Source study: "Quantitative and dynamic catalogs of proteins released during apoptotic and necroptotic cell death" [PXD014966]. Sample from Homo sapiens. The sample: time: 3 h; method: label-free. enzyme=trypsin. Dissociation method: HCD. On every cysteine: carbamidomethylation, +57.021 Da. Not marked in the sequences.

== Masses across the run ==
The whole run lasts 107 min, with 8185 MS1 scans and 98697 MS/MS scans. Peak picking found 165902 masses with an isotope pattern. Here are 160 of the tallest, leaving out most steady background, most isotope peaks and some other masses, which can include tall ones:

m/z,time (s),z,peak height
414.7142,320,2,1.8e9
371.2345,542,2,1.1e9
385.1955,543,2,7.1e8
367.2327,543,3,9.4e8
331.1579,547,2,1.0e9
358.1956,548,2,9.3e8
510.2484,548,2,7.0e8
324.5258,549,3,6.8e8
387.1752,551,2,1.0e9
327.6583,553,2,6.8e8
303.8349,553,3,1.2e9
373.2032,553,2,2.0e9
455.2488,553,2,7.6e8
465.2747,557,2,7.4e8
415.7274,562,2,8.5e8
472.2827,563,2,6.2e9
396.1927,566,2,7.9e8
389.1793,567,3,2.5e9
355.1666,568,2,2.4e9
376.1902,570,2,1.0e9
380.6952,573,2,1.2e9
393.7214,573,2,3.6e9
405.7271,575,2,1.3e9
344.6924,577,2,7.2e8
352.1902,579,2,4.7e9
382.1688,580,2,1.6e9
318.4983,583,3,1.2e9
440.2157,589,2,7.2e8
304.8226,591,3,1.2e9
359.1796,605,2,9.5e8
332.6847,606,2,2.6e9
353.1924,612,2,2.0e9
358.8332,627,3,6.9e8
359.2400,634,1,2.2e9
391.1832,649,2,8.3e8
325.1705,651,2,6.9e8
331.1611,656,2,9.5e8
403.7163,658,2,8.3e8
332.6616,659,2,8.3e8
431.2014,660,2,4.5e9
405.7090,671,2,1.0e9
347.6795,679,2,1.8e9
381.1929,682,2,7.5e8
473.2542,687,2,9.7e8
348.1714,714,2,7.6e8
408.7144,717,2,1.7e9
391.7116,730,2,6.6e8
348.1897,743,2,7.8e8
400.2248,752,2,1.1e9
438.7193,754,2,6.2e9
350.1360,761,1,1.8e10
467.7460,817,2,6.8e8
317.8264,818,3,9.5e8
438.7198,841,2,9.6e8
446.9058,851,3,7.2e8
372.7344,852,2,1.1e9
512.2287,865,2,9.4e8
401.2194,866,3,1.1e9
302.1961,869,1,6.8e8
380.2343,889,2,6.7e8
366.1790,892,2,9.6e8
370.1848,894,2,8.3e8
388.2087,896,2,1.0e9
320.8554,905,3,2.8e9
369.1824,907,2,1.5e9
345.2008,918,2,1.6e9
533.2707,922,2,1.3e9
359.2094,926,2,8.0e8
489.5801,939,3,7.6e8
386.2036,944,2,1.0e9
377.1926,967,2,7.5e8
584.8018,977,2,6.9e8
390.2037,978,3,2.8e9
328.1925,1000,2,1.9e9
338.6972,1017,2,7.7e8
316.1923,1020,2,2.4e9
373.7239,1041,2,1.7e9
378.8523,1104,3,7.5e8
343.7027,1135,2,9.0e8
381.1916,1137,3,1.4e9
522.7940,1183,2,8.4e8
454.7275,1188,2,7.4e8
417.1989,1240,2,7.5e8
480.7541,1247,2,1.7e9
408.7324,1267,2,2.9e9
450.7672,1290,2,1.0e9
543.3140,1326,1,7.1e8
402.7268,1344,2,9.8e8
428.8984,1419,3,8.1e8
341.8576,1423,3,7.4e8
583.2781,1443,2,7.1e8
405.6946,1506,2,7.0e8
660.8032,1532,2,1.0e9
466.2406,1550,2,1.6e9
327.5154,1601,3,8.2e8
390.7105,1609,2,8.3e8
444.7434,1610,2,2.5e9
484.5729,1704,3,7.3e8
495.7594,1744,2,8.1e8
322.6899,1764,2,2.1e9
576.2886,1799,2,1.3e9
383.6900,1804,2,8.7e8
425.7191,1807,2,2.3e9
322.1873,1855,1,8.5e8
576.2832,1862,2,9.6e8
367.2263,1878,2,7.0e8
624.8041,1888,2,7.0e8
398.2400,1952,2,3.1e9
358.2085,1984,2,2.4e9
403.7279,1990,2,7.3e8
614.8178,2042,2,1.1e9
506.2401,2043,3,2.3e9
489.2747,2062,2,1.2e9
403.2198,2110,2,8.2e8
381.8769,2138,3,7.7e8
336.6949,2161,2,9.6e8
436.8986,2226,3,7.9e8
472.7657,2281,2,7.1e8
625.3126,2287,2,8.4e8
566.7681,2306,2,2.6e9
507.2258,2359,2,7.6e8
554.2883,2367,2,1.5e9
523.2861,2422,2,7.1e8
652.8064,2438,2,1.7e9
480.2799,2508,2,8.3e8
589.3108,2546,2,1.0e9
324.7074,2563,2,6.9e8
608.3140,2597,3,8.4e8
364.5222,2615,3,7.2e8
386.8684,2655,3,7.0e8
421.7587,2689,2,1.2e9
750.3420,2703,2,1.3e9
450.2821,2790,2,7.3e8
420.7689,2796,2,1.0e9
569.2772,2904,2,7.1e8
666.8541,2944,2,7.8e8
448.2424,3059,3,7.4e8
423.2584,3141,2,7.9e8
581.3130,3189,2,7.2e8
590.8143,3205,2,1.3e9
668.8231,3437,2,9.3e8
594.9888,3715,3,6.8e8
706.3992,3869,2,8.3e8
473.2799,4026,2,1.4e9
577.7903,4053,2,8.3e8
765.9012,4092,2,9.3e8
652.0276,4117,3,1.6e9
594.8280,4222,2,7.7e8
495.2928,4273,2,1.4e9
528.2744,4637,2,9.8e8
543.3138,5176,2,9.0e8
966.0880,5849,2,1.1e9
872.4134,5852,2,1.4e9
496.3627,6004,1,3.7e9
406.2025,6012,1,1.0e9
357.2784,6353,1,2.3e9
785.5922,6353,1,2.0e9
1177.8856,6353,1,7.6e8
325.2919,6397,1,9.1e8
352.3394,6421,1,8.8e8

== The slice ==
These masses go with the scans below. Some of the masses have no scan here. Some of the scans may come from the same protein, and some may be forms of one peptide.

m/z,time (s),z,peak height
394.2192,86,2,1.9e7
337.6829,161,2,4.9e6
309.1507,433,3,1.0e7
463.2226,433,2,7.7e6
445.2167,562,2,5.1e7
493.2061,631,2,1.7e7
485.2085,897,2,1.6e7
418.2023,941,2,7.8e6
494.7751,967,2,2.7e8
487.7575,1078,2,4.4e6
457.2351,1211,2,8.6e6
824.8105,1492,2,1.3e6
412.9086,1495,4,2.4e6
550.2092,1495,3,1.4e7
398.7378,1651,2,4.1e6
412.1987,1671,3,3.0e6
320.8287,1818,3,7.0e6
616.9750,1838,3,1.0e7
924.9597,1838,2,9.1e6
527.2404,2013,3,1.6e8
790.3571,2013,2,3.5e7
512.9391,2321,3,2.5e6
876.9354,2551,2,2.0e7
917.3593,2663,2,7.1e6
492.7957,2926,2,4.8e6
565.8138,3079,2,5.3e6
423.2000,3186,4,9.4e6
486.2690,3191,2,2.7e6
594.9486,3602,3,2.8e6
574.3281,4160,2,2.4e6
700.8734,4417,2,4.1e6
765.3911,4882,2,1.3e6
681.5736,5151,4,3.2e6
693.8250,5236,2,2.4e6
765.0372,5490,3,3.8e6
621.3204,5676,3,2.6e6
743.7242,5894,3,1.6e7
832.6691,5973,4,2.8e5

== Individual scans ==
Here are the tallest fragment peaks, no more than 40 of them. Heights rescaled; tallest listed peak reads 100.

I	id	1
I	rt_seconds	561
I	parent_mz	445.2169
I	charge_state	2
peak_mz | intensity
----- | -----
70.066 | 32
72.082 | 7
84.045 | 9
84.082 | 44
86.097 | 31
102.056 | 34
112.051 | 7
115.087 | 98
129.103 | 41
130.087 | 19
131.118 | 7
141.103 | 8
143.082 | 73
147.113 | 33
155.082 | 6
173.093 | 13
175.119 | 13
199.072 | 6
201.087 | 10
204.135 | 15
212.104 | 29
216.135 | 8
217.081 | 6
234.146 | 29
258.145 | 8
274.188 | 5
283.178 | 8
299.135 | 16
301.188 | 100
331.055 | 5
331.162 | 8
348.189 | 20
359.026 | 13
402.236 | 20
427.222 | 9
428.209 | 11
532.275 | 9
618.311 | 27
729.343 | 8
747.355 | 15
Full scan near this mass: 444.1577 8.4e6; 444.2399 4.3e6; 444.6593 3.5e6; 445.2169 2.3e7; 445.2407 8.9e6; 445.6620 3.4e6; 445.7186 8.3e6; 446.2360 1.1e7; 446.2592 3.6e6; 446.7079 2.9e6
Putative IDs: {"AAESETPGK": "almost certain"}
Source protein: Ribosomal L1 domain-containing protein 1 (RSL1D1, O76021)
Assignments:
147.113,y(1)
204.135,y(2)
301.188,y(3)
402.236,y(4)
618.311,y(6)
747.355,y(7)
143.082,b(2)
129.103,y(1)-H2O
130.087,y(1)-NH3
283.178,y(3)-H2O
729.343,y(7)-H2O
115.087,a(2)
155.082,internal PG
173.093,internal AE-CO
199.072,internal ES-H2O
201.087,internal AE
217.081,internal ES
70.066,immonium P
84.045,immonium E-H2O
84.082,immonium K-NH3
102.056,immonium E

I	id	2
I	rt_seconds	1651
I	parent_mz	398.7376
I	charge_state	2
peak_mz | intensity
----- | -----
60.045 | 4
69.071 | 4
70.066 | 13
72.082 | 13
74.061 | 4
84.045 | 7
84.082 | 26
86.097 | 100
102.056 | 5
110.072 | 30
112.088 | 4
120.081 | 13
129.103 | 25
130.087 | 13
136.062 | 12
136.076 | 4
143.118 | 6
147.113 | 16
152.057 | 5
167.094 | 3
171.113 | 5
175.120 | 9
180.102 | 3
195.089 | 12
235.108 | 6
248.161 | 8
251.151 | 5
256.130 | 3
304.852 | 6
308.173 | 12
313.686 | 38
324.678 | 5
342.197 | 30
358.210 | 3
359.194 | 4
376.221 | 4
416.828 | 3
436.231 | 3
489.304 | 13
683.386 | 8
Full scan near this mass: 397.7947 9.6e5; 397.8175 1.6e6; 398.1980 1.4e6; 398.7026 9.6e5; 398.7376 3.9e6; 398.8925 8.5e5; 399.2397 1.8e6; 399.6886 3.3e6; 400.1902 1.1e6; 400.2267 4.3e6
Putative IDs: {"IGHLQTK": "almost certain"}
Source protein: Isocitrate dehydrogenase [NAD] subunit beta, mitochondrial (IDH3B, O43837)
Assignments:
147.113,y(1)
248.161,y(2)
376.221,y(3)
489.304,y(4)
313.686,y(5)++
683.386,y(6)
342.197,y(6)++
171.113,b(2)
308.173,b(3)
129.103,y(1)-H2O
130.087,y(1)-NH3
358.210,y(3)-H2O
359.194,y(3)-NH3
143.118,a(2)
167.094,internal GH-CO
195.089,internal GH
251.151,internal HL
436.231,internal GHLQ
74.061,immonium T
84.045,immonium Q-NH3
84.082,immonium K-NH3
86.097,immonium L/I
110.072,immonium H

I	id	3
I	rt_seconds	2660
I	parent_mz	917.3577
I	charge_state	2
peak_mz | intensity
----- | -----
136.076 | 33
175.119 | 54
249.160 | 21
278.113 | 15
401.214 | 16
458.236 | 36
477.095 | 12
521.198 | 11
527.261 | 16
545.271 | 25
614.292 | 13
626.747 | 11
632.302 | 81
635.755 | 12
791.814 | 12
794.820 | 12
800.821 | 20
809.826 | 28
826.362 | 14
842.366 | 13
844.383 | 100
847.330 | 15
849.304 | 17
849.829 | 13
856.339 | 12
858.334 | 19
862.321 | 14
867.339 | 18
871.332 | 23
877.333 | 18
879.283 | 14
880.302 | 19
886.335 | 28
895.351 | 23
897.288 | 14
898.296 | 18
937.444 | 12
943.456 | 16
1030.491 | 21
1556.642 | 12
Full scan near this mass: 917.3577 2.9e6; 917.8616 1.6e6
Putative IDs: {"TDYNASVSVPDSSGPER plus an iron(III) ion in place of three protons (+52.911 Da), site not determined": "about even"}
Source protein: Heterogeneous nuclear ribonucleoprotein K (HNRNPK, P61978), if the peptide is right
Assignments:
175.119,y(1)
401.214,y(3)
458.236,y(4)
545.271,y(5)
632.302,y(6)
897.288,y(8)
937.444,b(9)
527.261,y(5)-H2O
614.292,y(6)-H2O
879.283,y(8)-H2O
626.747,y(12)-NH3++
800.821,y(15)-NH3++
858.334,y(16)-NH3++
278.113,internal YN
136.076,immonium Y

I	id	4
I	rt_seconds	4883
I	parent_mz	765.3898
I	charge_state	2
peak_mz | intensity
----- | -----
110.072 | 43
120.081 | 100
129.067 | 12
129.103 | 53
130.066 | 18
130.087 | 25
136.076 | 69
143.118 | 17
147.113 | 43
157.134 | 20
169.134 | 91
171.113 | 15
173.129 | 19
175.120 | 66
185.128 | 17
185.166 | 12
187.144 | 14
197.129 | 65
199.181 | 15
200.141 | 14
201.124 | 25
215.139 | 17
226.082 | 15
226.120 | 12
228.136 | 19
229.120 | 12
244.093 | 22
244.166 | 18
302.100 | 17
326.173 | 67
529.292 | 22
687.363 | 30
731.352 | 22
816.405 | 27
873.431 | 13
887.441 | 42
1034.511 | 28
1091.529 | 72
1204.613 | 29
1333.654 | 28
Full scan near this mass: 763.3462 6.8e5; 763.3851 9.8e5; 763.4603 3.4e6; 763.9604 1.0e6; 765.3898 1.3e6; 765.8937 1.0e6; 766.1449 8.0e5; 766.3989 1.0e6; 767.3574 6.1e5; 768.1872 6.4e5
Putative IDs: {"PVELGFAESAPAWR": "almost certain"}
Source protein: Programmed cell death protein 2 (PDCD2, Q16342)
Assignments:
175.120,y(1)
529.292,y(4)
687.363,y(6)
816.405,y(7)
887.441,y(8)
1034.511,y(9)
1091.529,y(10)
1204.613,y(11)
1333.654,y(12)
197.129,b(2)
326.173,b(3)
169.134,a(2)
143.118,internal LG-CO
171.113,internal LG
201.124,internal VE-CO
229.120,internal VE
120.081,immonium F

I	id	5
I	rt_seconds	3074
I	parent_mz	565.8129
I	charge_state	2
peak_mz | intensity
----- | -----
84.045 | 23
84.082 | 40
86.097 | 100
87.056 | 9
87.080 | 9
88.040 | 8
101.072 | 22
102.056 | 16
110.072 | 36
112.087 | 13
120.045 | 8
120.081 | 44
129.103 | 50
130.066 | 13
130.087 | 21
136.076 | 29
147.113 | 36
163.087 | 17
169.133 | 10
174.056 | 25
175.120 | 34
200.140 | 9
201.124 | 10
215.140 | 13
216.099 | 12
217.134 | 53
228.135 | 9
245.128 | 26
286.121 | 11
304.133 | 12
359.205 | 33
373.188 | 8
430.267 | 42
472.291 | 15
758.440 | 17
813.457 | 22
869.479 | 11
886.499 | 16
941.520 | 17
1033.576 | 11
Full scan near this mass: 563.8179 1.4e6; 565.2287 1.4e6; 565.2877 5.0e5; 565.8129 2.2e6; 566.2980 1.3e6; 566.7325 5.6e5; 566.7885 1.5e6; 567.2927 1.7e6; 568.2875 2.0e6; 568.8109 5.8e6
Putative IDs: {"PFQSQLPSVK": "almost certain"}
Source protein: E3 ubiquitin-protein ligase MYCBP2 (MYCBP2, O75592)
Assignments:
147.113,y(1)
430.267,y(4)
758.440,y(7)
886.499,y(8)
1033.576,y(9)
245.128,b(2)
373.188,b(3)
129.103,y(1)-H2O
130.087,y(1)-NH3
869.479,y(8)-NH3
217.134,a(2)
216.099,internal QS
84.045,immonium Q-NH3
84.082,immonium K-NH3
86.097,immonium L/I
101.072,immonium Q
120.081,immonium F

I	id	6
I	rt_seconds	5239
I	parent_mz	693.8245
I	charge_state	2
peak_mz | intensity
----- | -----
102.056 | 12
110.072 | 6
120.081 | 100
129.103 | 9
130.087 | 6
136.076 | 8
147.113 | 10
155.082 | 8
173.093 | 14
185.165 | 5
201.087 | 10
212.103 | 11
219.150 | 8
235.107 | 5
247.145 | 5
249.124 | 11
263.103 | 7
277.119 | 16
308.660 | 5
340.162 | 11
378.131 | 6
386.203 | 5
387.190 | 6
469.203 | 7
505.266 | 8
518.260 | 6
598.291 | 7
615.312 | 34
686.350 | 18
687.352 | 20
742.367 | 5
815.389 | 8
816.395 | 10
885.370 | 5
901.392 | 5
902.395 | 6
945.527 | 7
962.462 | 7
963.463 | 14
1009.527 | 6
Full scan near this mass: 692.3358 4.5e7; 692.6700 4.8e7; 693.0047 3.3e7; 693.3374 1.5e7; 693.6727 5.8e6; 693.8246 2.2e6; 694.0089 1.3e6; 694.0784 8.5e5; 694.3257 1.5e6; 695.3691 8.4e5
Putative IDs: {"FDDPGLMLM[Oxidation]GFK": "less likely", "FDDPGLM[Oxidation]LMGFK": "less likely"}
Same sequence; the site is what is uncertain.
Source protein: X-ray repair cross-complementing protein 6 (XRCC6, P12956), if the peptide is right
Assignments for the leading candidate:
147.113,y(1)
742.367,y(6)
1009.527,y(9)
505.266,y(9)++
263.103,b(2)
378.131,b(3)
129.103,y(1)-H2O
130.087,y(1)-NH3
945.527,y(9)-CH4SO
235.107,a(2)
120.081,immonium F

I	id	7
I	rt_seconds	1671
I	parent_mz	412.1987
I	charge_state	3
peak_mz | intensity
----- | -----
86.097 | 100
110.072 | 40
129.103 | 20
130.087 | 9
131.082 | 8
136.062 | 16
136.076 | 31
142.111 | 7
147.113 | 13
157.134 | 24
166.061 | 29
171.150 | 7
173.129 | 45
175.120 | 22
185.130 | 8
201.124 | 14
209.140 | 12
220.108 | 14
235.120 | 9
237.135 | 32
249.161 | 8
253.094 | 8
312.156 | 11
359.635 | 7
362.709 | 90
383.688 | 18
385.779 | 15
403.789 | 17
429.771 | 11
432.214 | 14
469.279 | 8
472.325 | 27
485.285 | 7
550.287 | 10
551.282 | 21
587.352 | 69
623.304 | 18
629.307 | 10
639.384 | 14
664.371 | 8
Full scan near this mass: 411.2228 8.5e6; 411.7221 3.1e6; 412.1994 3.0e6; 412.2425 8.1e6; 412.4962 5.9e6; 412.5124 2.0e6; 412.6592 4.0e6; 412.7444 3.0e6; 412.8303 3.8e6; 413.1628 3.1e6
Putative IDs: {"EELPHCPAGPK": "highly likely"}
Source protein: E3 ubiquitin-protein ligase MYCBP2 (MYCBP2, O75592)
Assignments:
147.113,y(1)
469.279,y(5)
629.307,y(6)
383.688,y(7)++
432.214,y(8)++
129.103,y(1)-H2O
130.087,y(1)-NH3
86.097,immonium L/I
110.072,immonium H

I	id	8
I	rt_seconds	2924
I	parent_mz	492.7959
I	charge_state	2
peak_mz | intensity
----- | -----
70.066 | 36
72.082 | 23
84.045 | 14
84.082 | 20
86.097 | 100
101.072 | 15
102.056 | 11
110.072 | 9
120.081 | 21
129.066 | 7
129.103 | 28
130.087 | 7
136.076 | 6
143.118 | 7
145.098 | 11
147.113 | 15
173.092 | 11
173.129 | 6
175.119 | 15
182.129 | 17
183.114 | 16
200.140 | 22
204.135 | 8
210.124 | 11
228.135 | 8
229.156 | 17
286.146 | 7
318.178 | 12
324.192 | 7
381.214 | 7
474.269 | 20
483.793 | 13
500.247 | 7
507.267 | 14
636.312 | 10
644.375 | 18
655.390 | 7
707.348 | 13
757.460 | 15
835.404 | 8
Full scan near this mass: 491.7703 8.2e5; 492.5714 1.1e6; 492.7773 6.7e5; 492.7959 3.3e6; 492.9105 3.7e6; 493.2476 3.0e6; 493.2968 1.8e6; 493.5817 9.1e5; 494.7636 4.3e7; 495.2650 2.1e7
Putative IDs: {"QVLGLGVNGK": "almost certain"}
Source protein: MAP kinase-activated protein kinase 3 (MAPKAPK3, Q16644)
Assignments:
147.113,y(1)
204.135,y(2)
318.178,y(3)
474.269,y(5)
644.375,y(7)
757.460,y(8)
228.135,b(2)
129.103,y(1)-H2O
130.087,y(1)-NH3
210.124,b(2)-H2O
324.192,b(3)-NH3
381.214,b(4)-NH3
101.072,a(1)
200.140,a(2)
483.793,prec-H2O++
72.082,immonium V
84.045,immonium Q-NH3
84.082,immonium K-NH3
86.097,immonium L/I
Another precursor seems to contribute: TAAANAAAGAAENAFR (3+), giving b(2) 173.092, y(1) 175.119, b(6) 500.247, y(4) 507.267, y(5) 636.312, y(6) 707.348, y(8) 835.404

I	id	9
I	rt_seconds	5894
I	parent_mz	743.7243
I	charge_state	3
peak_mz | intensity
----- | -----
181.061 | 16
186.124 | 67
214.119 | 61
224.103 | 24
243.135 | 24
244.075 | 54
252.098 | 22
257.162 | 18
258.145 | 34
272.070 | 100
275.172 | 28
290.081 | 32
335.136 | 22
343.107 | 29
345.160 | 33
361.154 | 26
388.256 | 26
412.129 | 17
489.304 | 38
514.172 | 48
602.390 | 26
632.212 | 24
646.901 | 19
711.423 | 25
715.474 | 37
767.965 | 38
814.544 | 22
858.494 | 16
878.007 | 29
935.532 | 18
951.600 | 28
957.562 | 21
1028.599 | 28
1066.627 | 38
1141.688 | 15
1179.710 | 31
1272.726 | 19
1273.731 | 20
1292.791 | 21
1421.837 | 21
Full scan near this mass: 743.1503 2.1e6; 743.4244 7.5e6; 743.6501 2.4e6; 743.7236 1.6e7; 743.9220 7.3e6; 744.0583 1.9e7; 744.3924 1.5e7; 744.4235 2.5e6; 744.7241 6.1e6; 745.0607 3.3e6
Putative IDs: {"ECANGYLELLDHVLLTLQK": "almost certain"}
Source protein: Talin-1 (TLN1, Q9Y490)
Assignments:
275.172,y(2)
388.256,y(3)
489.304,y(4)
602.390,y(5)
715.474,y(6)
814.544,y(7)
951.600,y(8)
1066.627,y(9)
1179.710,y(10)
1292.791,y(11)
646.901,y(11)++
1421.837,y(12)
711.423,y(12)++
767.965,y(13)++
878.007,y(15)++
290.081,b(2)
257.162,y(2)-H2O
258.145,y(2)-NH3
272.070,b(2)-H2O
343.107,b(3)-H2O
514.172,b(5)-H2O
243.135,internal LE
335.136,internal NGY

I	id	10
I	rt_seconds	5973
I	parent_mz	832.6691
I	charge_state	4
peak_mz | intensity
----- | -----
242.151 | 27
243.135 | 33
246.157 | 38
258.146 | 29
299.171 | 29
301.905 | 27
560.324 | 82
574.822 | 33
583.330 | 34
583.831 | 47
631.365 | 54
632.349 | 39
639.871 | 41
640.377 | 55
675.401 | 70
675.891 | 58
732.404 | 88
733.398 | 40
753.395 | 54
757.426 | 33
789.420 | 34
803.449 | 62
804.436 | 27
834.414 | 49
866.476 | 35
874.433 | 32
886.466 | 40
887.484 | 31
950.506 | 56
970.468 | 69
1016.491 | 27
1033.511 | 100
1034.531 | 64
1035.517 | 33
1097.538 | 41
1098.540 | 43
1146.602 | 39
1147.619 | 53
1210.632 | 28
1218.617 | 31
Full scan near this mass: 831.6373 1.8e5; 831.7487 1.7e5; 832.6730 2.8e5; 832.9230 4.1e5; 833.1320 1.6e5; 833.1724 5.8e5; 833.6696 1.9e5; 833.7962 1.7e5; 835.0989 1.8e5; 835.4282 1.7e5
Putative IDs: {"GTQACITAASAVSGIIADLDTTIM[Oxidation]FATAGTLNR": "about even"}
Source protein: Talin-1 (TLN1, Q9Y490), if the peptide is right
Assignments:
560.324,y(5)
631.365,y(6)
732.404,y(7)
803.449,y(8)
950.506,y(9)
1097.538,y(10)
1210.632,y(11)
1218.617,y(24)-H2O++
258.146,internal SAV
1098.540,y(10) M+1

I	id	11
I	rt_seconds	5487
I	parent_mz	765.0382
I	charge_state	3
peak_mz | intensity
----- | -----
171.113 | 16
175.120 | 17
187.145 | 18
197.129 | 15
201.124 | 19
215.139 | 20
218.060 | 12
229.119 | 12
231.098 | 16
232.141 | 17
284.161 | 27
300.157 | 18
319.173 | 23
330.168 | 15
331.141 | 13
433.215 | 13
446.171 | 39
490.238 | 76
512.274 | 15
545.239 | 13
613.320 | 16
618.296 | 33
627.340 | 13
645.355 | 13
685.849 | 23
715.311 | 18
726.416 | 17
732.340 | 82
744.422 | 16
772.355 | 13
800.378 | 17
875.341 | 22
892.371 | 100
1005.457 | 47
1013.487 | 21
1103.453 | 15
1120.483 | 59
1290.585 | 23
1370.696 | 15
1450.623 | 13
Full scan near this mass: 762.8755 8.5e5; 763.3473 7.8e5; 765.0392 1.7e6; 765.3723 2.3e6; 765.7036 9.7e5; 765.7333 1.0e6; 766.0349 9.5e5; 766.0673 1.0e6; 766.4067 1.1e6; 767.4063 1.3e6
Putative IDs: {"ITSLTEVVCGLDLCNQGNSGR": "almost certain"}
Source protein: Urokinase plasminogen activator surface receptor (PLAUR, Q03405)
Assignments:
175.120,y(1)
232.141,y(2)
319.173,y(3)
433.215,y(4)
490.238,y(5)
618.296,y(6)
732.340,y(7)
892.371,y(8)
1005.457,y(9)
1120.483,y(10)
1290.585,y(12)
1450.623,y(13)
215.139,b(2)
744.422,b(7)
715.311,y(7)-NH3
875.341,y(8)-NH3
1103.453,y(10)-NH3
197.129,b(2)-H2O
284.161,b(3)-H2O
627.340,b(6)-H2O
187.145,a(2)
201.124,internal SL
218.060,internal CG
229.119,internal EV
231.098,internal TE
330.168,internal TEV
446.171,internal CGLD
Another precursor seems to contribute: LGEINVIGEPFLNVNCEHIK (3+), giving b(2) 171.113, b(3) 300.157, y(6) 800.378, y(8) 1013.487, y(11) 1370.696

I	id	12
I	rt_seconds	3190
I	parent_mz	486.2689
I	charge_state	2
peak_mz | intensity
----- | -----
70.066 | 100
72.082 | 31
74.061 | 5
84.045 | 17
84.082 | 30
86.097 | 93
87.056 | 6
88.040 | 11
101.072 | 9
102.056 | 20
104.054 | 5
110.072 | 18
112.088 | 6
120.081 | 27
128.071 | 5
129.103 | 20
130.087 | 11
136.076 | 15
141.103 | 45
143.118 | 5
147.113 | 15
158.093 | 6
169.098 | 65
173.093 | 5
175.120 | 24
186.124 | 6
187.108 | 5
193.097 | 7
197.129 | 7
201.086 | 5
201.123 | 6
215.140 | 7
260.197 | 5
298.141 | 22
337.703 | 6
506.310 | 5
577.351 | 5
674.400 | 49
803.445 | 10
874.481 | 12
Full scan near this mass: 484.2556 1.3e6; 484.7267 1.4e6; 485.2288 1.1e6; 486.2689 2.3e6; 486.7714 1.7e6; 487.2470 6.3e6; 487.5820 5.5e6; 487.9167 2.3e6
Putative IDs: {"PAEPAFLAR": "almost certain"}
Source protein: Uncharacterized protein KIAA1143 (KIAA1143, Q96AT1)
Assignments:
175.120,y(1)
506.310,y(4)
577.351,y(5)
674.400,y(6)
337.703,y(6)++
803.445,y(7)
874.481,y(8)
169.098,b(2)
298.141,b(3)
158.093,y(1)-NH3
141.103,a(2)
173.093,internal AE-CO
201.086,internal AE
70.066,immonium P
84.045,immonium E-H2O
86.097,immonium L/I
102.056,immonium E
112.088,immonium R-NH3
120.081,immonium F

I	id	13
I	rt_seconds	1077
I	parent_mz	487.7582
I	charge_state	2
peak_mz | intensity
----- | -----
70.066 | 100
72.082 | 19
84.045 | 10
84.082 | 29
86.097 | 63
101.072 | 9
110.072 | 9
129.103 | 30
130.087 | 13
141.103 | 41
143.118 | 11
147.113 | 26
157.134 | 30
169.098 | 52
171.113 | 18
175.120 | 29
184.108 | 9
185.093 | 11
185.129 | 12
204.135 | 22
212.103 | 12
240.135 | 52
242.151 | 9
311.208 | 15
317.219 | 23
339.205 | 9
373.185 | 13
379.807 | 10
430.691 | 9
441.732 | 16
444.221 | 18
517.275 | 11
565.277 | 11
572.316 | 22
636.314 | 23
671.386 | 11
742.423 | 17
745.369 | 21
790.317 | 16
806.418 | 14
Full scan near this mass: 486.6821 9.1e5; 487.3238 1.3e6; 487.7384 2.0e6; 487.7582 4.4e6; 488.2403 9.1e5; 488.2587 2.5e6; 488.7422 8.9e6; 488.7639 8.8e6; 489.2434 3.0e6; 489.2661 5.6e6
Putative IDs: {"PAAVATAM[Oxidation]AR": "almost certain"}
Source protein: Fanconi anemia group I protein (FANCI, Q9NVI1)
Assignments:
175.120,y(1)
565.277,y(5)
636.314,y(6)
806.418,y(8)
169.098,b(2)
240.135,b(3)
339.205,b(4)
572.316,y(6)-CH4SO
671.386,y(7)-CH4SO
742.423,y(8)-CH4SO
141.103,a(2)
311.208,a(4)
143.118,internal AV-CO
171.113,internal AV
242.151,internal AAV
70.066,immonium P
72.082,immonium V

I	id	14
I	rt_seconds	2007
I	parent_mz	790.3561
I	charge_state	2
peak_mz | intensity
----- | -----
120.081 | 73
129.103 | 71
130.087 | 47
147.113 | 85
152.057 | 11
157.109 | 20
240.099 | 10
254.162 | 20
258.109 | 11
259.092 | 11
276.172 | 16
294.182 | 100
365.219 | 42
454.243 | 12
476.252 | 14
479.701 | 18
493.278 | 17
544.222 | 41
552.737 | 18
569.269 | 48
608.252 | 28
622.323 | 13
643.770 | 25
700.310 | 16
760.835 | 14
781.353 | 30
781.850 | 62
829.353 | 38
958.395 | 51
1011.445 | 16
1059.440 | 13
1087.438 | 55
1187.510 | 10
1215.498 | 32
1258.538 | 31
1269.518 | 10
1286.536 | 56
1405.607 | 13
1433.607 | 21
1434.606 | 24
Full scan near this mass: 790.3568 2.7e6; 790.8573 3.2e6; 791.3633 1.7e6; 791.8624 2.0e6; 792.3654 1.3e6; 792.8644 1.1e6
Putative IDs: {"RPAEDMEEEQAFK": "almost certain"}
Source protein: Heterogeneous nuclear ribonucleoprotein K (HNRNPK, P61978)
Assignments:
147.113,y(1)
294.182,y(2)
365.219,y(3)
493.278,y(4)
622.323,y(5)
1011.445,y(8)
254.162,b(2)
454.243,b(4)
569.269,b(5)
700.310,b(6)
829.353,b(7)
958.395,b(8)
479.701,b(8)++
1087.438,b(9)
544.222,b(9)++
1215.498,b(10)
608.252,b(10)++
1286.536,b(11)
643.770,b(11)++
1433.607,b(12)
129.103,y(1)-H2O
130.087,y(1)-NH3
276.172,y(2)-H2O
476.252,y(4)-NH3
1405.607,y(12)-H2O
1269.518,b(11)-NH3
1059.440,a(9)
1187.510,a(10)
1258.538,a(11)
781.353,prec-H2O++
781.850,prec-NH3++
240.099,internal EQ-H2O
258.109,internal EQ
259.092,internal EE
120.081,immonium F
1434.606,b(12) M+1

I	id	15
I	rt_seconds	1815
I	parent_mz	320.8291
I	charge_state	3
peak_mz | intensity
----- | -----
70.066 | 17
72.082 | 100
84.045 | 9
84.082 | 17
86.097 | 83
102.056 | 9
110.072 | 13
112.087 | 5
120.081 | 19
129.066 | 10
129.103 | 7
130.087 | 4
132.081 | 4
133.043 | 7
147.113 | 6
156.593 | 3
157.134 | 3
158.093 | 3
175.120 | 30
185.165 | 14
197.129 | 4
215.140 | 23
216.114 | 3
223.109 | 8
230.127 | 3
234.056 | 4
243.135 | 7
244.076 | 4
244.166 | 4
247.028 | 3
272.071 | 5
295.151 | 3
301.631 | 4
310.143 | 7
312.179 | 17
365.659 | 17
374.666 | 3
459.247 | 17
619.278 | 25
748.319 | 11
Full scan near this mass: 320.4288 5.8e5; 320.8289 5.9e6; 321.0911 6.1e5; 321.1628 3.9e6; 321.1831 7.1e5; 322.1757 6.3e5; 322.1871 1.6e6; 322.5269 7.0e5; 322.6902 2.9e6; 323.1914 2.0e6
Putative IDs: {"VLECFHR": "almost certain"}
Source protein: MAP kinase-activated protein kinase 3 (MAPKAPK3, Q16644)
Assignments:
175.120,y(1)
312.179,y(2)
156.593,y(2)++
459.247,y(3)
230.127,y(3)++
619.278,y(4)
310.143,y(4)++
748.319,y(5)
374.666,y(5)++
158.093,y(1)-NH3
295.151,y(2)-NH3
301.631,y(4)-NH3++
365.659,y(5)-H2O++
185.165,a(2)
215.140,internal LE-CO
243.135,internal LE
72.082,immonium V
84.045,immonium E-H2O
86.097,immonium L/I
102.056,immonium E
110.072,immonium H
112.087,immonium R-NH3
120.081,immonium F
133.043,immonium C(cam)

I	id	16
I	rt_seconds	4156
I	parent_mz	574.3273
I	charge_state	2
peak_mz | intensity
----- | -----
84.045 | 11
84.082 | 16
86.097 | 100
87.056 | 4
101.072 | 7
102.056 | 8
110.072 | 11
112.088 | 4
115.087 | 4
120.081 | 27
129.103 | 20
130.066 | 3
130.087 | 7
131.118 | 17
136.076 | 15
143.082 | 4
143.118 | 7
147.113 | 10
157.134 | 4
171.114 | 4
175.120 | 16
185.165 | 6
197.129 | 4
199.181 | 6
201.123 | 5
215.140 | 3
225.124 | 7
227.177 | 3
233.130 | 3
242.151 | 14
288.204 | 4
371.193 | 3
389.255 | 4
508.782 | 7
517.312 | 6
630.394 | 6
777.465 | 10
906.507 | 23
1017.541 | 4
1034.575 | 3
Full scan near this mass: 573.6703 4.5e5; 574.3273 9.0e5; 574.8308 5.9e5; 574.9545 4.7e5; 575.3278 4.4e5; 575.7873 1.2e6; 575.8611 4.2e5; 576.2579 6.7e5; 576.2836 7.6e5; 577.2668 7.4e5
Putative IDs: {"LQEFLQTLR": "almost certain"}
Source protein: Fanconi anemia group I protein (FANCI, Q9NVI1)
Assignments:
175.120,y(1)
288.204,y(2)
389.255,y(3)
517.312,y(4)
630.394,y(5)
777.465,y(6)
906.507,y(7)
1034.575,y(8)
242.151,b(2)
371.193,b(3)
1017.541,y(8)-NH3
508.782,y(8)-H2O++
225.124,b(2)-NH3
197.129,internal TL-H2O
215.140,internal TL
84.045,immonium E-H2O
86.097,immonium L/I
101.072,immonium Q
102.056,immonium E
112.088,immonium R-NH3
120.081,immonium F

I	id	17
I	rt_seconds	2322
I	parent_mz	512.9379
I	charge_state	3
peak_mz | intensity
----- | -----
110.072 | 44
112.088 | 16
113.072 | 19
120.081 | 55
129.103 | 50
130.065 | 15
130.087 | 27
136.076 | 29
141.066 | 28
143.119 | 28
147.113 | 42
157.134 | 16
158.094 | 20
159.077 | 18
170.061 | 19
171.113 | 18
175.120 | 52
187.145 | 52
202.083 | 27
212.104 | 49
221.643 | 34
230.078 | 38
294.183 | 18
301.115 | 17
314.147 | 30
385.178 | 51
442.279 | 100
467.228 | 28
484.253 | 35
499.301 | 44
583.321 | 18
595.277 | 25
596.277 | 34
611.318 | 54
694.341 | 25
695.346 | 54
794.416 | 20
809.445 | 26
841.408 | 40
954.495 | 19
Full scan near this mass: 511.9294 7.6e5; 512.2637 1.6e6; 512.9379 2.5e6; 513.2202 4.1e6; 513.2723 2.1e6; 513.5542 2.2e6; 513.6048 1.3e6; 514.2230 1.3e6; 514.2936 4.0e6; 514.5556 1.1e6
Putative IDs: no reliable match

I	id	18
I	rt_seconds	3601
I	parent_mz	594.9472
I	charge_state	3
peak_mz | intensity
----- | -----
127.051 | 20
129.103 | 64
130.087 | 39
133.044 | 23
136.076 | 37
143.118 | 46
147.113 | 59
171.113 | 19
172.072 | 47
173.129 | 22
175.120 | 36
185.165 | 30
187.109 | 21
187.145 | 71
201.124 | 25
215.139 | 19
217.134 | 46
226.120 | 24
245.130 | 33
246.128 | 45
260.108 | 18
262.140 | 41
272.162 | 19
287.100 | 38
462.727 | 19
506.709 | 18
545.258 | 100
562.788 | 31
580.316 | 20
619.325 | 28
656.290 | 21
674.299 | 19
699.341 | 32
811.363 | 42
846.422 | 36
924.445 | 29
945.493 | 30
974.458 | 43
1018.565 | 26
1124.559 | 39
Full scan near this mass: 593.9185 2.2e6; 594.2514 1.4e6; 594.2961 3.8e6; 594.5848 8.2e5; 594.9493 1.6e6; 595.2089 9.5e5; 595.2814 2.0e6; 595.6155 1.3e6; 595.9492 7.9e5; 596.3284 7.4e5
Putative IDs: {"NGDVCISILHEPGEDK": "almost certain"}
Source protein: Ubiquitin-conjugating enzyme E2 G1 (UBE2G1, P62253)
Assignments:
147.113,y(1)
262.140,y(2)
545.258,y(5)
674.299,y(6)
811.363,y(7)
924.445,y(8)
462.727,y(8)++
1124.559,y(10)
562.788,y(10)++
619.325,y(11)++
699.341,y(12)++
172.072,b(2)
287.100,b(3)
129.103,y(1)-H2O
130.087,y(1)-NH3
656.290,y(6)-H2O
173.129,internal IS-CO
201.124,internal IS
260.108,internal VC
133.044,immonium C(cam)

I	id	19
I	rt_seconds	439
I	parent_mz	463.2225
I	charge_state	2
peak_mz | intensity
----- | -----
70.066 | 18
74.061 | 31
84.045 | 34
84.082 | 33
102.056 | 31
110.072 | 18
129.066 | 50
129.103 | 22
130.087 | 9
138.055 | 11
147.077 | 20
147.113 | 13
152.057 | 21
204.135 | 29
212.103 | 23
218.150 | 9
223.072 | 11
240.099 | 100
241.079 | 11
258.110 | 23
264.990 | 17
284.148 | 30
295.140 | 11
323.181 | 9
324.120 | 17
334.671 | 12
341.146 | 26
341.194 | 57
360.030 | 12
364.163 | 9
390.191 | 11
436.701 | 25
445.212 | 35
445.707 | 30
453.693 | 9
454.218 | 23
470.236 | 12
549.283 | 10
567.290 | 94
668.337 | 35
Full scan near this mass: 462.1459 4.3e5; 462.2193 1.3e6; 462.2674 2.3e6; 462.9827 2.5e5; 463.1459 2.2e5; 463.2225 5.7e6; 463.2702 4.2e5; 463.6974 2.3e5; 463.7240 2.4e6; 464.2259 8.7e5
Putative IDs: {"EQTPEHGK": "almost certain"}
Source protein: Ribosomal L1 domain-containing protein 1 (RSL1D1, O76021)
Assignments:
147.113,y(1)
204.135,y(2)
341.194,y(3)
470.236,y(4)
567.290,y(5)
284.148,y(5)++
668.337,y(6)
334.671,y(6)++
258.110,b(2)
129.103,y(1)-H2O
130.087,y(1)-NH3
323.181,y(3)-H2O
549.283,y(5)-H2O
390.191,y(7)-NH3++
240.099,b(2)-H2O
241.079,b(2)-NH3
341.146,b(3)-H2O
102.056,a(1)
454.218,prec-H2O++
364.163,internal PEH
70.066,immonium P
74.061,immonium T
84.045,immonium E-H2O
84.082,immonium K-NH3
110.072,immonium H

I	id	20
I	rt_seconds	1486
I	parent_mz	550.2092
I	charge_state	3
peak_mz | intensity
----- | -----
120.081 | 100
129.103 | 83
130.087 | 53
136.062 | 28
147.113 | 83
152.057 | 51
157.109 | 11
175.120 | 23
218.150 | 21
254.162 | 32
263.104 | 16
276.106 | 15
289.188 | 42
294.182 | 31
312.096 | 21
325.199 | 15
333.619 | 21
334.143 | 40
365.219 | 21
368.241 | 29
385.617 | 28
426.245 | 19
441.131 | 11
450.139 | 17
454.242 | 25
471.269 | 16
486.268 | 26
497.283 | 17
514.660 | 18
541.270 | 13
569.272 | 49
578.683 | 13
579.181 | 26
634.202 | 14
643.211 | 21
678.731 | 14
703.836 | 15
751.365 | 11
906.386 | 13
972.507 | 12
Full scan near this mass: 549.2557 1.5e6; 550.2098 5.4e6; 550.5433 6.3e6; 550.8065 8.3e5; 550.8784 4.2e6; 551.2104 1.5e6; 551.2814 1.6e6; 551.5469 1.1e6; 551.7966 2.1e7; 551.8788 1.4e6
Relative to scan 14, this peptide measures about 68.91 Da heavier. Shared peaks include that scan's b(2), b(4), y(1), y(2) and y(3).
Putative IDs: {"RPAEDM[Oxidation]EEEQAFK + an iron(III) ion in place of three protons (+52.911 Da) (site open)": "highly likely"}
Source protein: Heterogeneous nuclear ribonucleoprotein K (HNRNPK, P61978)
Assignments:
147.113,y(1)
294.182,y(2)
365.219,y(3)
751.365,y(6)
254.162,b(2)
325.199,b(3)
454.242,b(4)
129.103,y(1)-H2O
130.087,y(1)-NH3
426.245,a(4)
120.081,immonium F

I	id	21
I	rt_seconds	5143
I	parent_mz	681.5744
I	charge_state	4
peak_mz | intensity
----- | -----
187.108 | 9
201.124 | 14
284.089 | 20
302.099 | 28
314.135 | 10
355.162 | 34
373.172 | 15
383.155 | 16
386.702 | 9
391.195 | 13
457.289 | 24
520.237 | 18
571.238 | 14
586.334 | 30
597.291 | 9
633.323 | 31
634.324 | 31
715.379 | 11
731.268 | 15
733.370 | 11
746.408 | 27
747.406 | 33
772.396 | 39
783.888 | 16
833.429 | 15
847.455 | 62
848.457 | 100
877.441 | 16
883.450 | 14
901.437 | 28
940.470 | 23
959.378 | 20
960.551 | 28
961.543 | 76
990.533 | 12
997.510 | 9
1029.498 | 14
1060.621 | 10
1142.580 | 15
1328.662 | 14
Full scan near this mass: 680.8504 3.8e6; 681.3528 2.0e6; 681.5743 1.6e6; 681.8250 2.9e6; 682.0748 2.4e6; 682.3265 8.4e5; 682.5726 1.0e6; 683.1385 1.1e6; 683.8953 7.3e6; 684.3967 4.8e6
Putative IDs: {"SPEEQCLDVVTHWIQEGEEGRPK": "almost certain"}
Source protein: Urokinase plasminogen activator surface receptor (PLAUR, Q03405)
Assignments:
457.289,y(4)
586.334,y(5)
715.379,y(6)
772.396,y(7)
386.702,y(7)++
901.437,y(8)
1029.498,y(9)
1142.580,y(10)
1328.662,y(11)
733.370,y(12)++
783.888,y(13)++
833.429,y(14)++
940.470,y(16)++
314.135,b(3)
571.238,b(5)
731.268,b(6)
959.378,b(8)
Another precursor seems to contribute: EGDVLTLLESER (2+), giving b(3) 302.099, y(3) 391.195, y(4) 520.237, y(5) 633.323, y(6) 746.408, y(7) 847.455

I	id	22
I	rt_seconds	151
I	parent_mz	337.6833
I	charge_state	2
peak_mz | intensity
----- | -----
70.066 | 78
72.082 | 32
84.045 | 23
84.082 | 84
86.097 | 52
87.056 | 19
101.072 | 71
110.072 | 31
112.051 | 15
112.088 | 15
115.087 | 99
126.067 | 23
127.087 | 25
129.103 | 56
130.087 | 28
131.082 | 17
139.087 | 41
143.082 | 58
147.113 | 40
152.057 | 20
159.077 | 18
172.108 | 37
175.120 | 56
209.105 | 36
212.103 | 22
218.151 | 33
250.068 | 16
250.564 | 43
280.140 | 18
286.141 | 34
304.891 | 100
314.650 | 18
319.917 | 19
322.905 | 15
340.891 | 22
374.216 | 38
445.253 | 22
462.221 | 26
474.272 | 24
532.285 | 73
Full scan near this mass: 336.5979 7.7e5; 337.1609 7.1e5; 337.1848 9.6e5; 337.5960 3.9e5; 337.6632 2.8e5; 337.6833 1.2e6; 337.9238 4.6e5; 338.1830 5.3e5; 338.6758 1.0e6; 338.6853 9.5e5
Putative IDs: {"AASAAQR": "highly likely"}
Source protein: Talin-1 (TLN1, Q9Y490)
Assignments:
175.120,y(1)
374.216,y(3)
445.253,y(4)
532.285,y(5)
143.082,b(2)
212.103,b(3)-H2O
115.087,a(2)
84.045,immonium Q-NH3
101.072,immonium Q
112.088,immonium R-NH3

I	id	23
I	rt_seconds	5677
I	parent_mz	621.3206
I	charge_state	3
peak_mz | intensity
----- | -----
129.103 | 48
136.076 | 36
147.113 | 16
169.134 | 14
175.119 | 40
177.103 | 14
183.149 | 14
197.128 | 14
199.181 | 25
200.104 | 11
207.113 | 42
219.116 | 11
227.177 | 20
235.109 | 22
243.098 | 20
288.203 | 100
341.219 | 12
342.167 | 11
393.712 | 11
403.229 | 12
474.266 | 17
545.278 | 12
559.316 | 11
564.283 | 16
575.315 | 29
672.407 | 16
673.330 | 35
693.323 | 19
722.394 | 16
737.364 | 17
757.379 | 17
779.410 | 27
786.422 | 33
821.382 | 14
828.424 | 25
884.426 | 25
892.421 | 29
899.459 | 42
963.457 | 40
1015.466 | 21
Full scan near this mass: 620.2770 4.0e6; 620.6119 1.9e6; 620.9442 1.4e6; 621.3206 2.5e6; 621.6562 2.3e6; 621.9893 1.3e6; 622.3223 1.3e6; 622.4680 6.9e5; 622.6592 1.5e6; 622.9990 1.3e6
Putative IDs: {"M[Oxidation]VGGIAQIIAAQEEM[Oxidation]LR": "almost certain"}
Source protein: Talin-1 (TLN1, Q9Y490)
Assignments:
175.119,y(1)
288.203,y(2)
564.283,y(4)
693.323,y(5)
821.382,y(6)
892.421,y(7)
963.457,y(8)
545.278,b(6)
673.330,b(7)
786.422,b(8)
828.424,y(7)-CH4SO
899.459,y(8)-CH4SO
219.116,a(2)

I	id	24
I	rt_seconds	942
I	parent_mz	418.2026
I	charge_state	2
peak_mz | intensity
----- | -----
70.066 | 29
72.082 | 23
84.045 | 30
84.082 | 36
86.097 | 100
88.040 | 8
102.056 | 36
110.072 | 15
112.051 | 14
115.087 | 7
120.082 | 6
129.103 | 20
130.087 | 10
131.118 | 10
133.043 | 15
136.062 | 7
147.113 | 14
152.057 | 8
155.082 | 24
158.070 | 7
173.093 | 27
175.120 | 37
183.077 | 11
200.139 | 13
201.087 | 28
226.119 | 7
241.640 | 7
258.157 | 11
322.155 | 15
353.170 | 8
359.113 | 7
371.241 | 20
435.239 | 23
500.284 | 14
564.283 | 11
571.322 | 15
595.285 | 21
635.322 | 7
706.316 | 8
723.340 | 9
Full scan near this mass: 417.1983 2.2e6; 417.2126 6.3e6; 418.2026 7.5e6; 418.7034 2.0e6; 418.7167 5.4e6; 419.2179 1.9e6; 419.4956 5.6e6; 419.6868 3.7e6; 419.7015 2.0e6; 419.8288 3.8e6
Putative IDs: {"EAAEIM[Oxidation]R": "almost certain"}
Source protein: MAP kinase-activated protein kinase 3 (MAPKAPK3, Q16644)
Assignments:
175.120,y(1)
322.155,y(2)
435.239,y(3)
564.283,y(4)
635.322,y(5)
201.087,b(2)
258.157,y(2)-CH4SO
371.241,y(3)-CH4SO
500.284,y(4)-CH4SO
571.322,y(5)-CH4SO
183.077,b(2)-H2O
102.056,a(1)
173.093,a(2)
84.045,immonium E-H2O
86.097,immonium L/I

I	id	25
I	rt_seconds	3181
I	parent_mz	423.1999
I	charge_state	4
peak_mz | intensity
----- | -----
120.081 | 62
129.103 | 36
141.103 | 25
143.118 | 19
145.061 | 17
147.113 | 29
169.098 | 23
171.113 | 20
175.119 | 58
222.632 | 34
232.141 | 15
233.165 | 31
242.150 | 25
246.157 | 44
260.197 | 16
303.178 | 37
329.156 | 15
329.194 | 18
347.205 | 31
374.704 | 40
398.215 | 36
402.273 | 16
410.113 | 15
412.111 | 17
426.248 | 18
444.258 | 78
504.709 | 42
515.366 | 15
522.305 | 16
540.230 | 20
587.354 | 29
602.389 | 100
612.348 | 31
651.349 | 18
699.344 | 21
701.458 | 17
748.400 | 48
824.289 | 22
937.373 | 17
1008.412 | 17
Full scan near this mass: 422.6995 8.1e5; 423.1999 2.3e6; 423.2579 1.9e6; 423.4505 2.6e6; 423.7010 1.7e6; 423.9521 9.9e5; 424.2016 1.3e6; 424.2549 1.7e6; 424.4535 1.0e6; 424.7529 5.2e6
Putative IDs: {"INQEEVGLAAPAPTAR + an iron(III) ion in place of three protons (+52.911 Da) (site open)": "about even"}
Source protein: Myeloid cell nuclear differentiation antigen (MNDA, P41218), if the peptide is right
Assignments:
175.119,y(1)
246.157,y(2)
347.205,y(3)
444.258,y(4)
222.632,y(4)++
612.348,y(6)
329.194,y(3)-H2O
426.248,y(4)-H2O
242.150,internal GLA

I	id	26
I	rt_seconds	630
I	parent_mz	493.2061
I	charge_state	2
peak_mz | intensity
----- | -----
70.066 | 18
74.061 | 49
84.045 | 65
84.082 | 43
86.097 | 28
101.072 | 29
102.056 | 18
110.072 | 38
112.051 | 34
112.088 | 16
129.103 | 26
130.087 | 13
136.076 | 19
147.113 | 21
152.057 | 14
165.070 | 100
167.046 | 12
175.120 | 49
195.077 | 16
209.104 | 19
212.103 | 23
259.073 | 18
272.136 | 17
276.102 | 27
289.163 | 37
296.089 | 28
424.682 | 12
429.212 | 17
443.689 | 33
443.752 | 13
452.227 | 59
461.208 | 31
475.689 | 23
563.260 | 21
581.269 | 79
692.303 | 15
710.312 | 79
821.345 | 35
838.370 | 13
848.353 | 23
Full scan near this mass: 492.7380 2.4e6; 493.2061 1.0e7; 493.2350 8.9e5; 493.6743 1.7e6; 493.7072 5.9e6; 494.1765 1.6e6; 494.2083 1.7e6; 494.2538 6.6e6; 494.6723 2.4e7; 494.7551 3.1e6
Putative IDs: {"M[Oxidation]QEEYNR": "almost certain"}
Source protein: Myeloid cell nuclear differentiation antigen (MNDA, P41218)
Assignments:
175.120,y(1)
289.163,y(2)
452.227,y(3)
581.269,y(4)
710.312,y(5)
838.370,y(6)
276.102,b(2)
272.136,y(2)-NH3
563.260,y(4)-H2O
692.303,y(5)-H2O
821.345,y(6)-NH3
212.103,b(2)-CH4SO
259.073,b(2)-NH3
461.208,prec-CH4SO++
84.045,immonium E-H2O
101.072,immonium Q
102.056,immonium E
112.088,immonium R-NH3
136.076,immonium Y

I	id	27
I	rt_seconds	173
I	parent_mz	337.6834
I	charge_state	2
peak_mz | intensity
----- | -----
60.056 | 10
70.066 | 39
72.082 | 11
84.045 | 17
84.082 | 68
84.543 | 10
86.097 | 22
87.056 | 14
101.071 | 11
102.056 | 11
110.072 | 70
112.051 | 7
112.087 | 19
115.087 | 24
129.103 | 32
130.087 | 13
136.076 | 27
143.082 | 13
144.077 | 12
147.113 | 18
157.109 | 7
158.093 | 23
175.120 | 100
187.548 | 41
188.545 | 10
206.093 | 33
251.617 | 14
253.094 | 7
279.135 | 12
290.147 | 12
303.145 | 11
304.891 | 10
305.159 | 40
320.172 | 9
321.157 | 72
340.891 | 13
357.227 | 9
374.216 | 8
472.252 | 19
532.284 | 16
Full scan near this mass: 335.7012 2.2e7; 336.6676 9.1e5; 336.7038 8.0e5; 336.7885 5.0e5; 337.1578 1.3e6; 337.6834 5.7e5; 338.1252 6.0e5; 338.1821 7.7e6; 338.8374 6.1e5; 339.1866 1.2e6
Same precursor as scan 22 and at about the same time. The peaks in common include scan 22's b(2), y(1), y(3) and y(5).
Putative IDs: {"AASAAQR": "more likely than not"}
Source protein: Talin-1 (TLN1, Q9Y490), if the peptide is right
Assignments:
175.120,y(1)
374.216,y(3)
532.284,y(5)
143.082,b(2)
157.109,y(1)-H2O
158.093,y(1)-NH3
115.087,a(2)
84.045,immonium Q-NH3
101.071,immonium Q
112.087,immonium R-NH3

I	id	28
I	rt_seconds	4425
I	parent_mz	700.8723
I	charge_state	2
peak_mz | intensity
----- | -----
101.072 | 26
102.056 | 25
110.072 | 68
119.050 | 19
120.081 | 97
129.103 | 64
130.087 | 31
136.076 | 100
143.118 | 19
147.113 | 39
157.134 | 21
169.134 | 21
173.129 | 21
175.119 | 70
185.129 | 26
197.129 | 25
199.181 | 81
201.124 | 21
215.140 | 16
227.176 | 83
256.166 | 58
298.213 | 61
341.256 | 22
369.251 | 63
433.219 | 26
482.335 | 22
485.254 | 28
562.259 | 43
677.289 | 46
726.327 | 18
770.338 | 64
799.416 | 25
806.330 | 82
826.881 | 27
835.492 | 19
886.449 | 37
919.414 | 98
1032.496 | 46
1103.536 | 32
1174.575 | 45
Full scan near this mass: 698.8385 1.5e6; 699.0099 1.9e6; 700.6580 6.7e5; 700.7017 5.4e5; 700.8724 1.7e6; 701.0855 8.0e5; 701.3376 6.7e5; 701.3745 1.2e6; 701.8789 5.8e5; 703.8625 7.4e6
Putative IDs: {"LLAALLEDEGGSGR": "almost certain"}
Source protein: Talin-1 (TLN1, Q9Y490)
Assignments:
175.119,y(1)
433.219,y(5)
562.259,y(6)
677.289,y(7)
806.330,y(8)
919.414,y(9)
1032.496,y(10)
1103.536,y(11)
1174.575,y(12)
227.176,b(2)
298.213,b(3)
369.251,b(4)
482.335,b(5)
199.181,a(2)
341.256,a(4)
157.134,internal LA-CO
185.129,internal LA
256.166,internal LAA
102.056,immonium E

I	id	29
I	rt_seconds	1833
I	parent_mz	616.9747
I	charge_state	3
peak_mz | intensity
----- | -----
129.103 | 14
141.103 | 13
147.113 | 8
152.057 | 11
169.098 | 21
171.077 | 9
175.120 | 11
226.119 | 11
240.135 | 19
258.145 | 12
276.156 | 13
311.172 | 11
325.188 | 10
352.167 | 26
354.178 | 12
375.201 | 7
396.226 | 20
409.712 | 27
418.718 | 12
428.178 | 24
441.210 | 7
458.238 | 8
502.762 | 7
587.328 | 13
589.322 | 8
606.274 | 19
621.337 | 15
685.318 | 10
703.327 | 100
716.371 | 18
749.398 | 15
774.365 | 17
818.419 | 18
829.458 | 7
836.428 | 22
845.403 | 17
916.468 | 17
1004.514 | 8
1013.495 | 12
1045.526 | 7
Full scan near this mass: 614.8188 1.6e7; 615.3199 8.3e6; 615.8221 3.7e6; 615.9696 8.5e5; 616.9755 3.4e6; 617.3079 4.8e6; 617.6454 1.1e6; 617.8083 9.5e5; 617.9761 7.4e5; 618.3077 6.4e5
Putative IDs: {"APVQPQQSPAAAPGGTDEK": "highly likely"}
Source protein: 26S proteasome non-ATPase regulatory subunit 2 (PSMD2, Q13200)
Assignments:
147.113,y(1)
276.156,y(2)
606.274,y(6)
703.327,y(7)
352.167,y(7)++
774.365,y(8)
845.403,y(9)
1013.495,y(11)
169.098,b(2)
396.226,b(4)
621.337,b(6)
749.398,b(7)
836.428,b(8)
1004.514,b(10)
129.103,y(1)-H2O
258.145,y(2)-H2O
685.318,y(7)-H2O
818.419,b(8)-H2O
141.103,a(2)
226.119,internal QP
240.135,internal PAA
311.172,internal PAAA
325.188,internal PVQ
354.178,internal QPQ
428.178,internal PGGTD
441.210,internal PQQS

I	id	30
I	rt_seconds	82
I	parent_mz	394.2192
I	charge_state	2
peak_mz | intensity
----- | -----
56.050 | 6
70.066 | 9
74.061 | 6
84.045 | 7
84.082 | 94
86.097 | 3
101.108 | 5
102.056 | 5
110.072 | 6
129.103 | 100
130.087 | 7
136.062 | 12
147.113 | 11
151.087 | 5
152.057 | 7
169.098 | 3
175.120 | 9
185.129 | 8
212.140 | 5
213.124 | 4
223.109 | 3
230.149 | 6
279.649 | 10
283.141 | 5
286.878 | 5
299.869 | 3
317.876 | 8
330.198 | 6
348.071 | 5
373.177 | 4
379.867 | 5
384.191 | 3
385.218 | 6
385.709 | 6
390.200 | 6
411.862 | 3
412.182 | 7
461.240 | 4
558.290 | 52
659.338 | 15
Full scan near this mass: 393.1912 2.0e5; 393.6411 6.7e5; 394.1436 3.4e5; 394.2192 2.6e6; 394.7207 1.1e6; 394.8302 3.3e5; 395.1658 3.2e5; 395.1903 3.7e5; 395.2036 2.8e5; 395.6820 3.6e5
Putative IDs: {"KTPANEK": "almost certain"}
Source protein: Ribosomal L1 domain-containing protein 1 (RSL1D1, O76021)
Assignments:
147.113,y(1)
390.200,y(3)
461.240,y(4)
558.290,y(5)
279.649,y(5)++
659.338,y(6)
230.149,b(2)
129.103,y(1)-H2O
130.087,y(1)-NH3
373.177,y(3)-NH3
212.140,b(2)-H2O
213.124,b(2)-NH3
101.108,a(1)
385.218,prec-H2O++
385.709,prec-NH3++
283.141,internal PAN
384.191,internal TPAN
412.182,internal PANE
70.066,immonium P
74.061,immonium T
84.045,immonium E-H2O
84.082,immonium K-NH3
102.056,immonium E

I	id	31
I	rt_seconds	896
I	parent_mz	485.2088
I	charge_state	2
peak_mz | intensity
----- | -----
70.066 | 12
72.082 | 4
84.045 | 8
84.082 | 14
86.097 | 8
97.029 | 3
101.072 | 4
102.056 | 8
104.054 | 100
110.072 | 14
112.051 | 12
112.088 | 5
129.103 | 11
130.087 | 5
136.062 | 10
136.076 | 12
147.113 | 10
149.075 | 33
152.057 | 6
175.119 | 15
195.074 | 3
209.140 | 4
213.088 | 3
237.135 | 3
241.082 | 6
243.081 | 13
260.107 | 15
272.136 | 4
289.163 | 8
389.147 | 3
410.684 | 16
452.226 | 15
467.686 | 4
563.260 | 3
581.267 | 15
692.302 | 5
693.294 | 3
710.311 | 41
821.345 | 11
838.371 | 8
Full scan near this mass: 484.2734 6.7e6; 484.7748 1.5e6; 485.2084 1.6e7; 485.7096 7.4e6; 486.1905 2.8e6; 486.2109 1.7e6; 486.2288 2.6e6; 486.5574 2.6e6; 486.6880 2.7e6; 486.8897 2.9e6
Against scan 26, this peptide measures about 15.99 Da lighter. The peaks in common include scan 26's y(1), y(2), y(3), y(4), y(5) and y(6). Moved by the same mass: scan 26's b(2) to 260.107.
Putative IDs: {"MQEEYNR": "almost certain"}
Source protein: Myeloid cell nuclear differentiation antigen (MNDA, P41218)
Assignments:
175.119,y(1)
289.163,y(2)
452.226,y(3)
581.267,y(4)
710.311,y(5)
838.371,y(6)
260.107,b(2)
389.147,b(3)
272.136,y(2)-NH3
563.260,y(4)-H2O
692.302,y(5)-H2O
821.345,y(6)-NH3
410.684,y(6)-H2O++
243.081,b(2)-NH3
84.045,immonium E-H2O
101.072,immonium Q
102.056,immonium E
104.054,immonium M
112.088,immonium R-NH3
136.076,immonium Y

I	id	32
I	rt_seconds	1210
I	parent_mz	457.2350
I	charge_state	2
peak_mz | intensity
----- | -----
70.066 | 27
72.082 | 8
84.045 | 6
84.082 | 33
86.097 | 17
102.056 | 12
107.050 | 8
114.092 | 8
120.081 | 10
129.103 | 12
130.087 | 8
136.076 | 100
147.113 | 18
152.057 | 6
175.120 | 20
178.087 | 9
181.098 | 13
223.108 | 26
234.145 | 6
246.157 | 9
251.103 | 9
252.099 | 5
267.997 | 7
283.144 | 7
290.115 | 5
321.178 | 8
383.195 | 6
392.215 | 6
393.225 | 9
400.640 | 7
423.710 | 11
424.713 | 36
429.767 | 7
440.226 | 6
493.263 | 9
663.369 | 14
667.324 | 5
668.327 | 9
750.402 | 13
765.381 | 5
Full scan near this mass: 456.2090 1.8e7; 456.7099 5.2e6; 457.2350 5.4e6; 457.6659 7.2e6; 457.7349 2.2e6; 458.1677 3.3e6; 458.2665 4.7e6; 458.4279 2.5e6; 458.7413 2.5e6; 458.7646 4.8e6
Putative IDs: {"YSGLTASSK": "almost certain"}
Source protein: Uncharacterized protein KIAA1143 (KIAA1143, Q96AT1)
Assignments:
147.113,y(1)
234.145,y(2)
321.178,y(3)
392.215,y(4)
493.263,y(5)
663.369,y(7)
750.402,y(8)
251.103,b(2)
129.103,y(1)-H2O
130.087,y(1)-NH3
290.115,b(3)-H2O
223.108,a(2)
84.082,immonium K-NH3
86.097,immonium L/I
136.076,immonium Y

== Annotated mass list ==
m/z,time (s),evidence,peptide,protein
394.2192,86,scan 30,KTPANEK,RSL1D1
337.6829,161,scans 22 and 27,AASAAQR,TLN1
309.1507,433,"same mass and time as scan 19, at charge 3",EQTPEHGK,RSL1D1
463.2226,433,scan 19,EQTPEHGK,RSL1D1
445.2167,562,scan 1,AAESETPGK,RSL1D1
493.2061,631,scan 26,M[Oxidation]QEEYNR,MNDA
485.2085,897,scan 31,MQEEYNR,MNDA
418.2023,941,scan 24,EAAEIM[Oxidation]R,MAPKAPK3
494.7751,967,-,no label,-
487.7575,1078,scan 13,PAAVATAM[Oxidation]AR,FANCI
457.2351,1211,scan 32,YSGLTASSK,KIAA1143
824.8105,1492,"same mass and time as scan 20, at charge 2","RPAEDM[Oxidation]EEEQAFK plus an iron(III) ion in place of three protons (+52.911 Da), site not determined",HNRNPK
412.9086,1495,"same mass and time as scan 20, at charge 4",RPAEDM[Oxidation]EEEQAFK with an iron(III) ion in place of three protons (+52.911 Da); the site is not settled,HNRNPK
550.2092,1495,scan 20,RPAEDM[Oxidation]EEEQAFK + an iron(III) ion in place of three protons (+52.911 Da) (site open),HNRNPK
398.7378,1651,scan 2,IGHLQTK,IDH3B
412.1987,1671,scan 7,EELPHCPAGPK,MYCBP2
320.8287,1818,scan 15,VLECFHR,MAPKAPK3
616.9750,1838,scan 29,APVQPQQSPAAAPGGTDEK,PSMD2
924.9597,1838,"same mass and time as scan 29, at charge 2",APVQPQQSPAAAPGGTDEK,PSMD2
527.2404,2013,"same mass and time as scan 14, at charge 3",RPAEDMEEEQAFK,HNRNPK
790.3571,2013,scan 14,RPAEDMEEEQAFK,HNRNPK
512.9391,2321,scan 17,no label,-
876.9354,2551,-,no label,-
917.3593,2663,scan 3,TDYNASVSVPDSSGPER with an iron(III) ion in place of three protons (+52.911 Da) (unlocalised) (only a guess),"HNRNPK, if the peptide is right"
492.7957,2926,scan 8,QVLGLGVNGK,MAPKAPK3
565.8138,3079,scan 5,PFQSQLPSVK,MYCBP2
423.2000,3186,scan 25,INQEEVGLAAPAPTAR + an iron(III) ion in place of three protons (+52.911 Da) (site open) (only a guess),"MNDA, if the peptide is right"
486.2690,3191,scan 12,PAEPAFLAR,KIAA1143
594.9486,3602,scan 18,NGDVCISILHEPGEDK,UBE2G1
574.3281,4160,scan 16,LQEFLQTLR,FANCI
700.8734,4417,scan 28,LLAALLEDEGGSGR,TLN1
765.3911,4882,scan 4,PVELGFAESAPAWR,PDCD2
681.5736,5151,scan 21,SPEEQCLDVVTHWIQEGEEGRPK,PLAUR
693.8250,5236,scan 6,FDDPGLMLM[Oxidation]GFK (only a guess),"XRCC6, if the peptide is right"
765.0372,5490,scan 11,ITSLTEVVCGLDLCNQGNSGR,PLAUR
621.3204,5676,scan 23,M[Oxidation]VGGIAQIIAAQEEM[Oxidation]LR,TLN1
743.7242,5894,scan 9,ECANGYLELLDHVLLTLQK,TLN1
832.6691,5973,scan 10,GTQACITAASAVSGIIADLDTTIM[Oxidation]FATAGTLNR (uncertain),"TLN1, if the peptide is right"

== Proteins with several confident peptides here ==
- Scans 1, 19 and 30: 3 peptides of Ribosomal L1 domain-containing protein 1 (RSL1D1, O76021). These scans cover residues 338-345, 374-380 and 418-426 of its 490 residues.
- Scans 5 and 7: 2 peptides of E3 ubiquitin-protein ligase MYCBP2 (MYCBP2, O75592). These scans cover residues 3370-3379 and 4633-4643 of its 4678 residues.
- Scans 8, 15 and 24: 3 peptides of MAP kinase-activated protein kinase 3 (MAPKAPK3, Q16644). These scans cover residues 48-64 and 142-148 of its 382 residues.
- Scans 9, 22, 23 and 28: 4 peptides of Talin-1 (TLN1, Q9Y490). These scans cover residues 593-606, 2242-2260, 2362-2368 and 2494-2510 of its 2541 residues. Scans 10 and 27 may belong here too.
- Scans 11 and 21: 2 peptides of Urokinase plasminogen activator surface receptor (PLAUR, Q03405). These scans cover residues 85-105 and 139-161 of its 335 residues.
- Scans 12 and 32: 2 peptides of Uncharacterized protein KIAA1143 (KIAA1143, Q96AT1). These scans cover residues 12-20 and 109-117 of its 154 residues.
- Scans 13 and 16: 2 peptides of Fanconi anemia group I protein (FANCI, Q9NVI1). These scans cover residues 17-25 and 1233-1242 of its 1328 residues.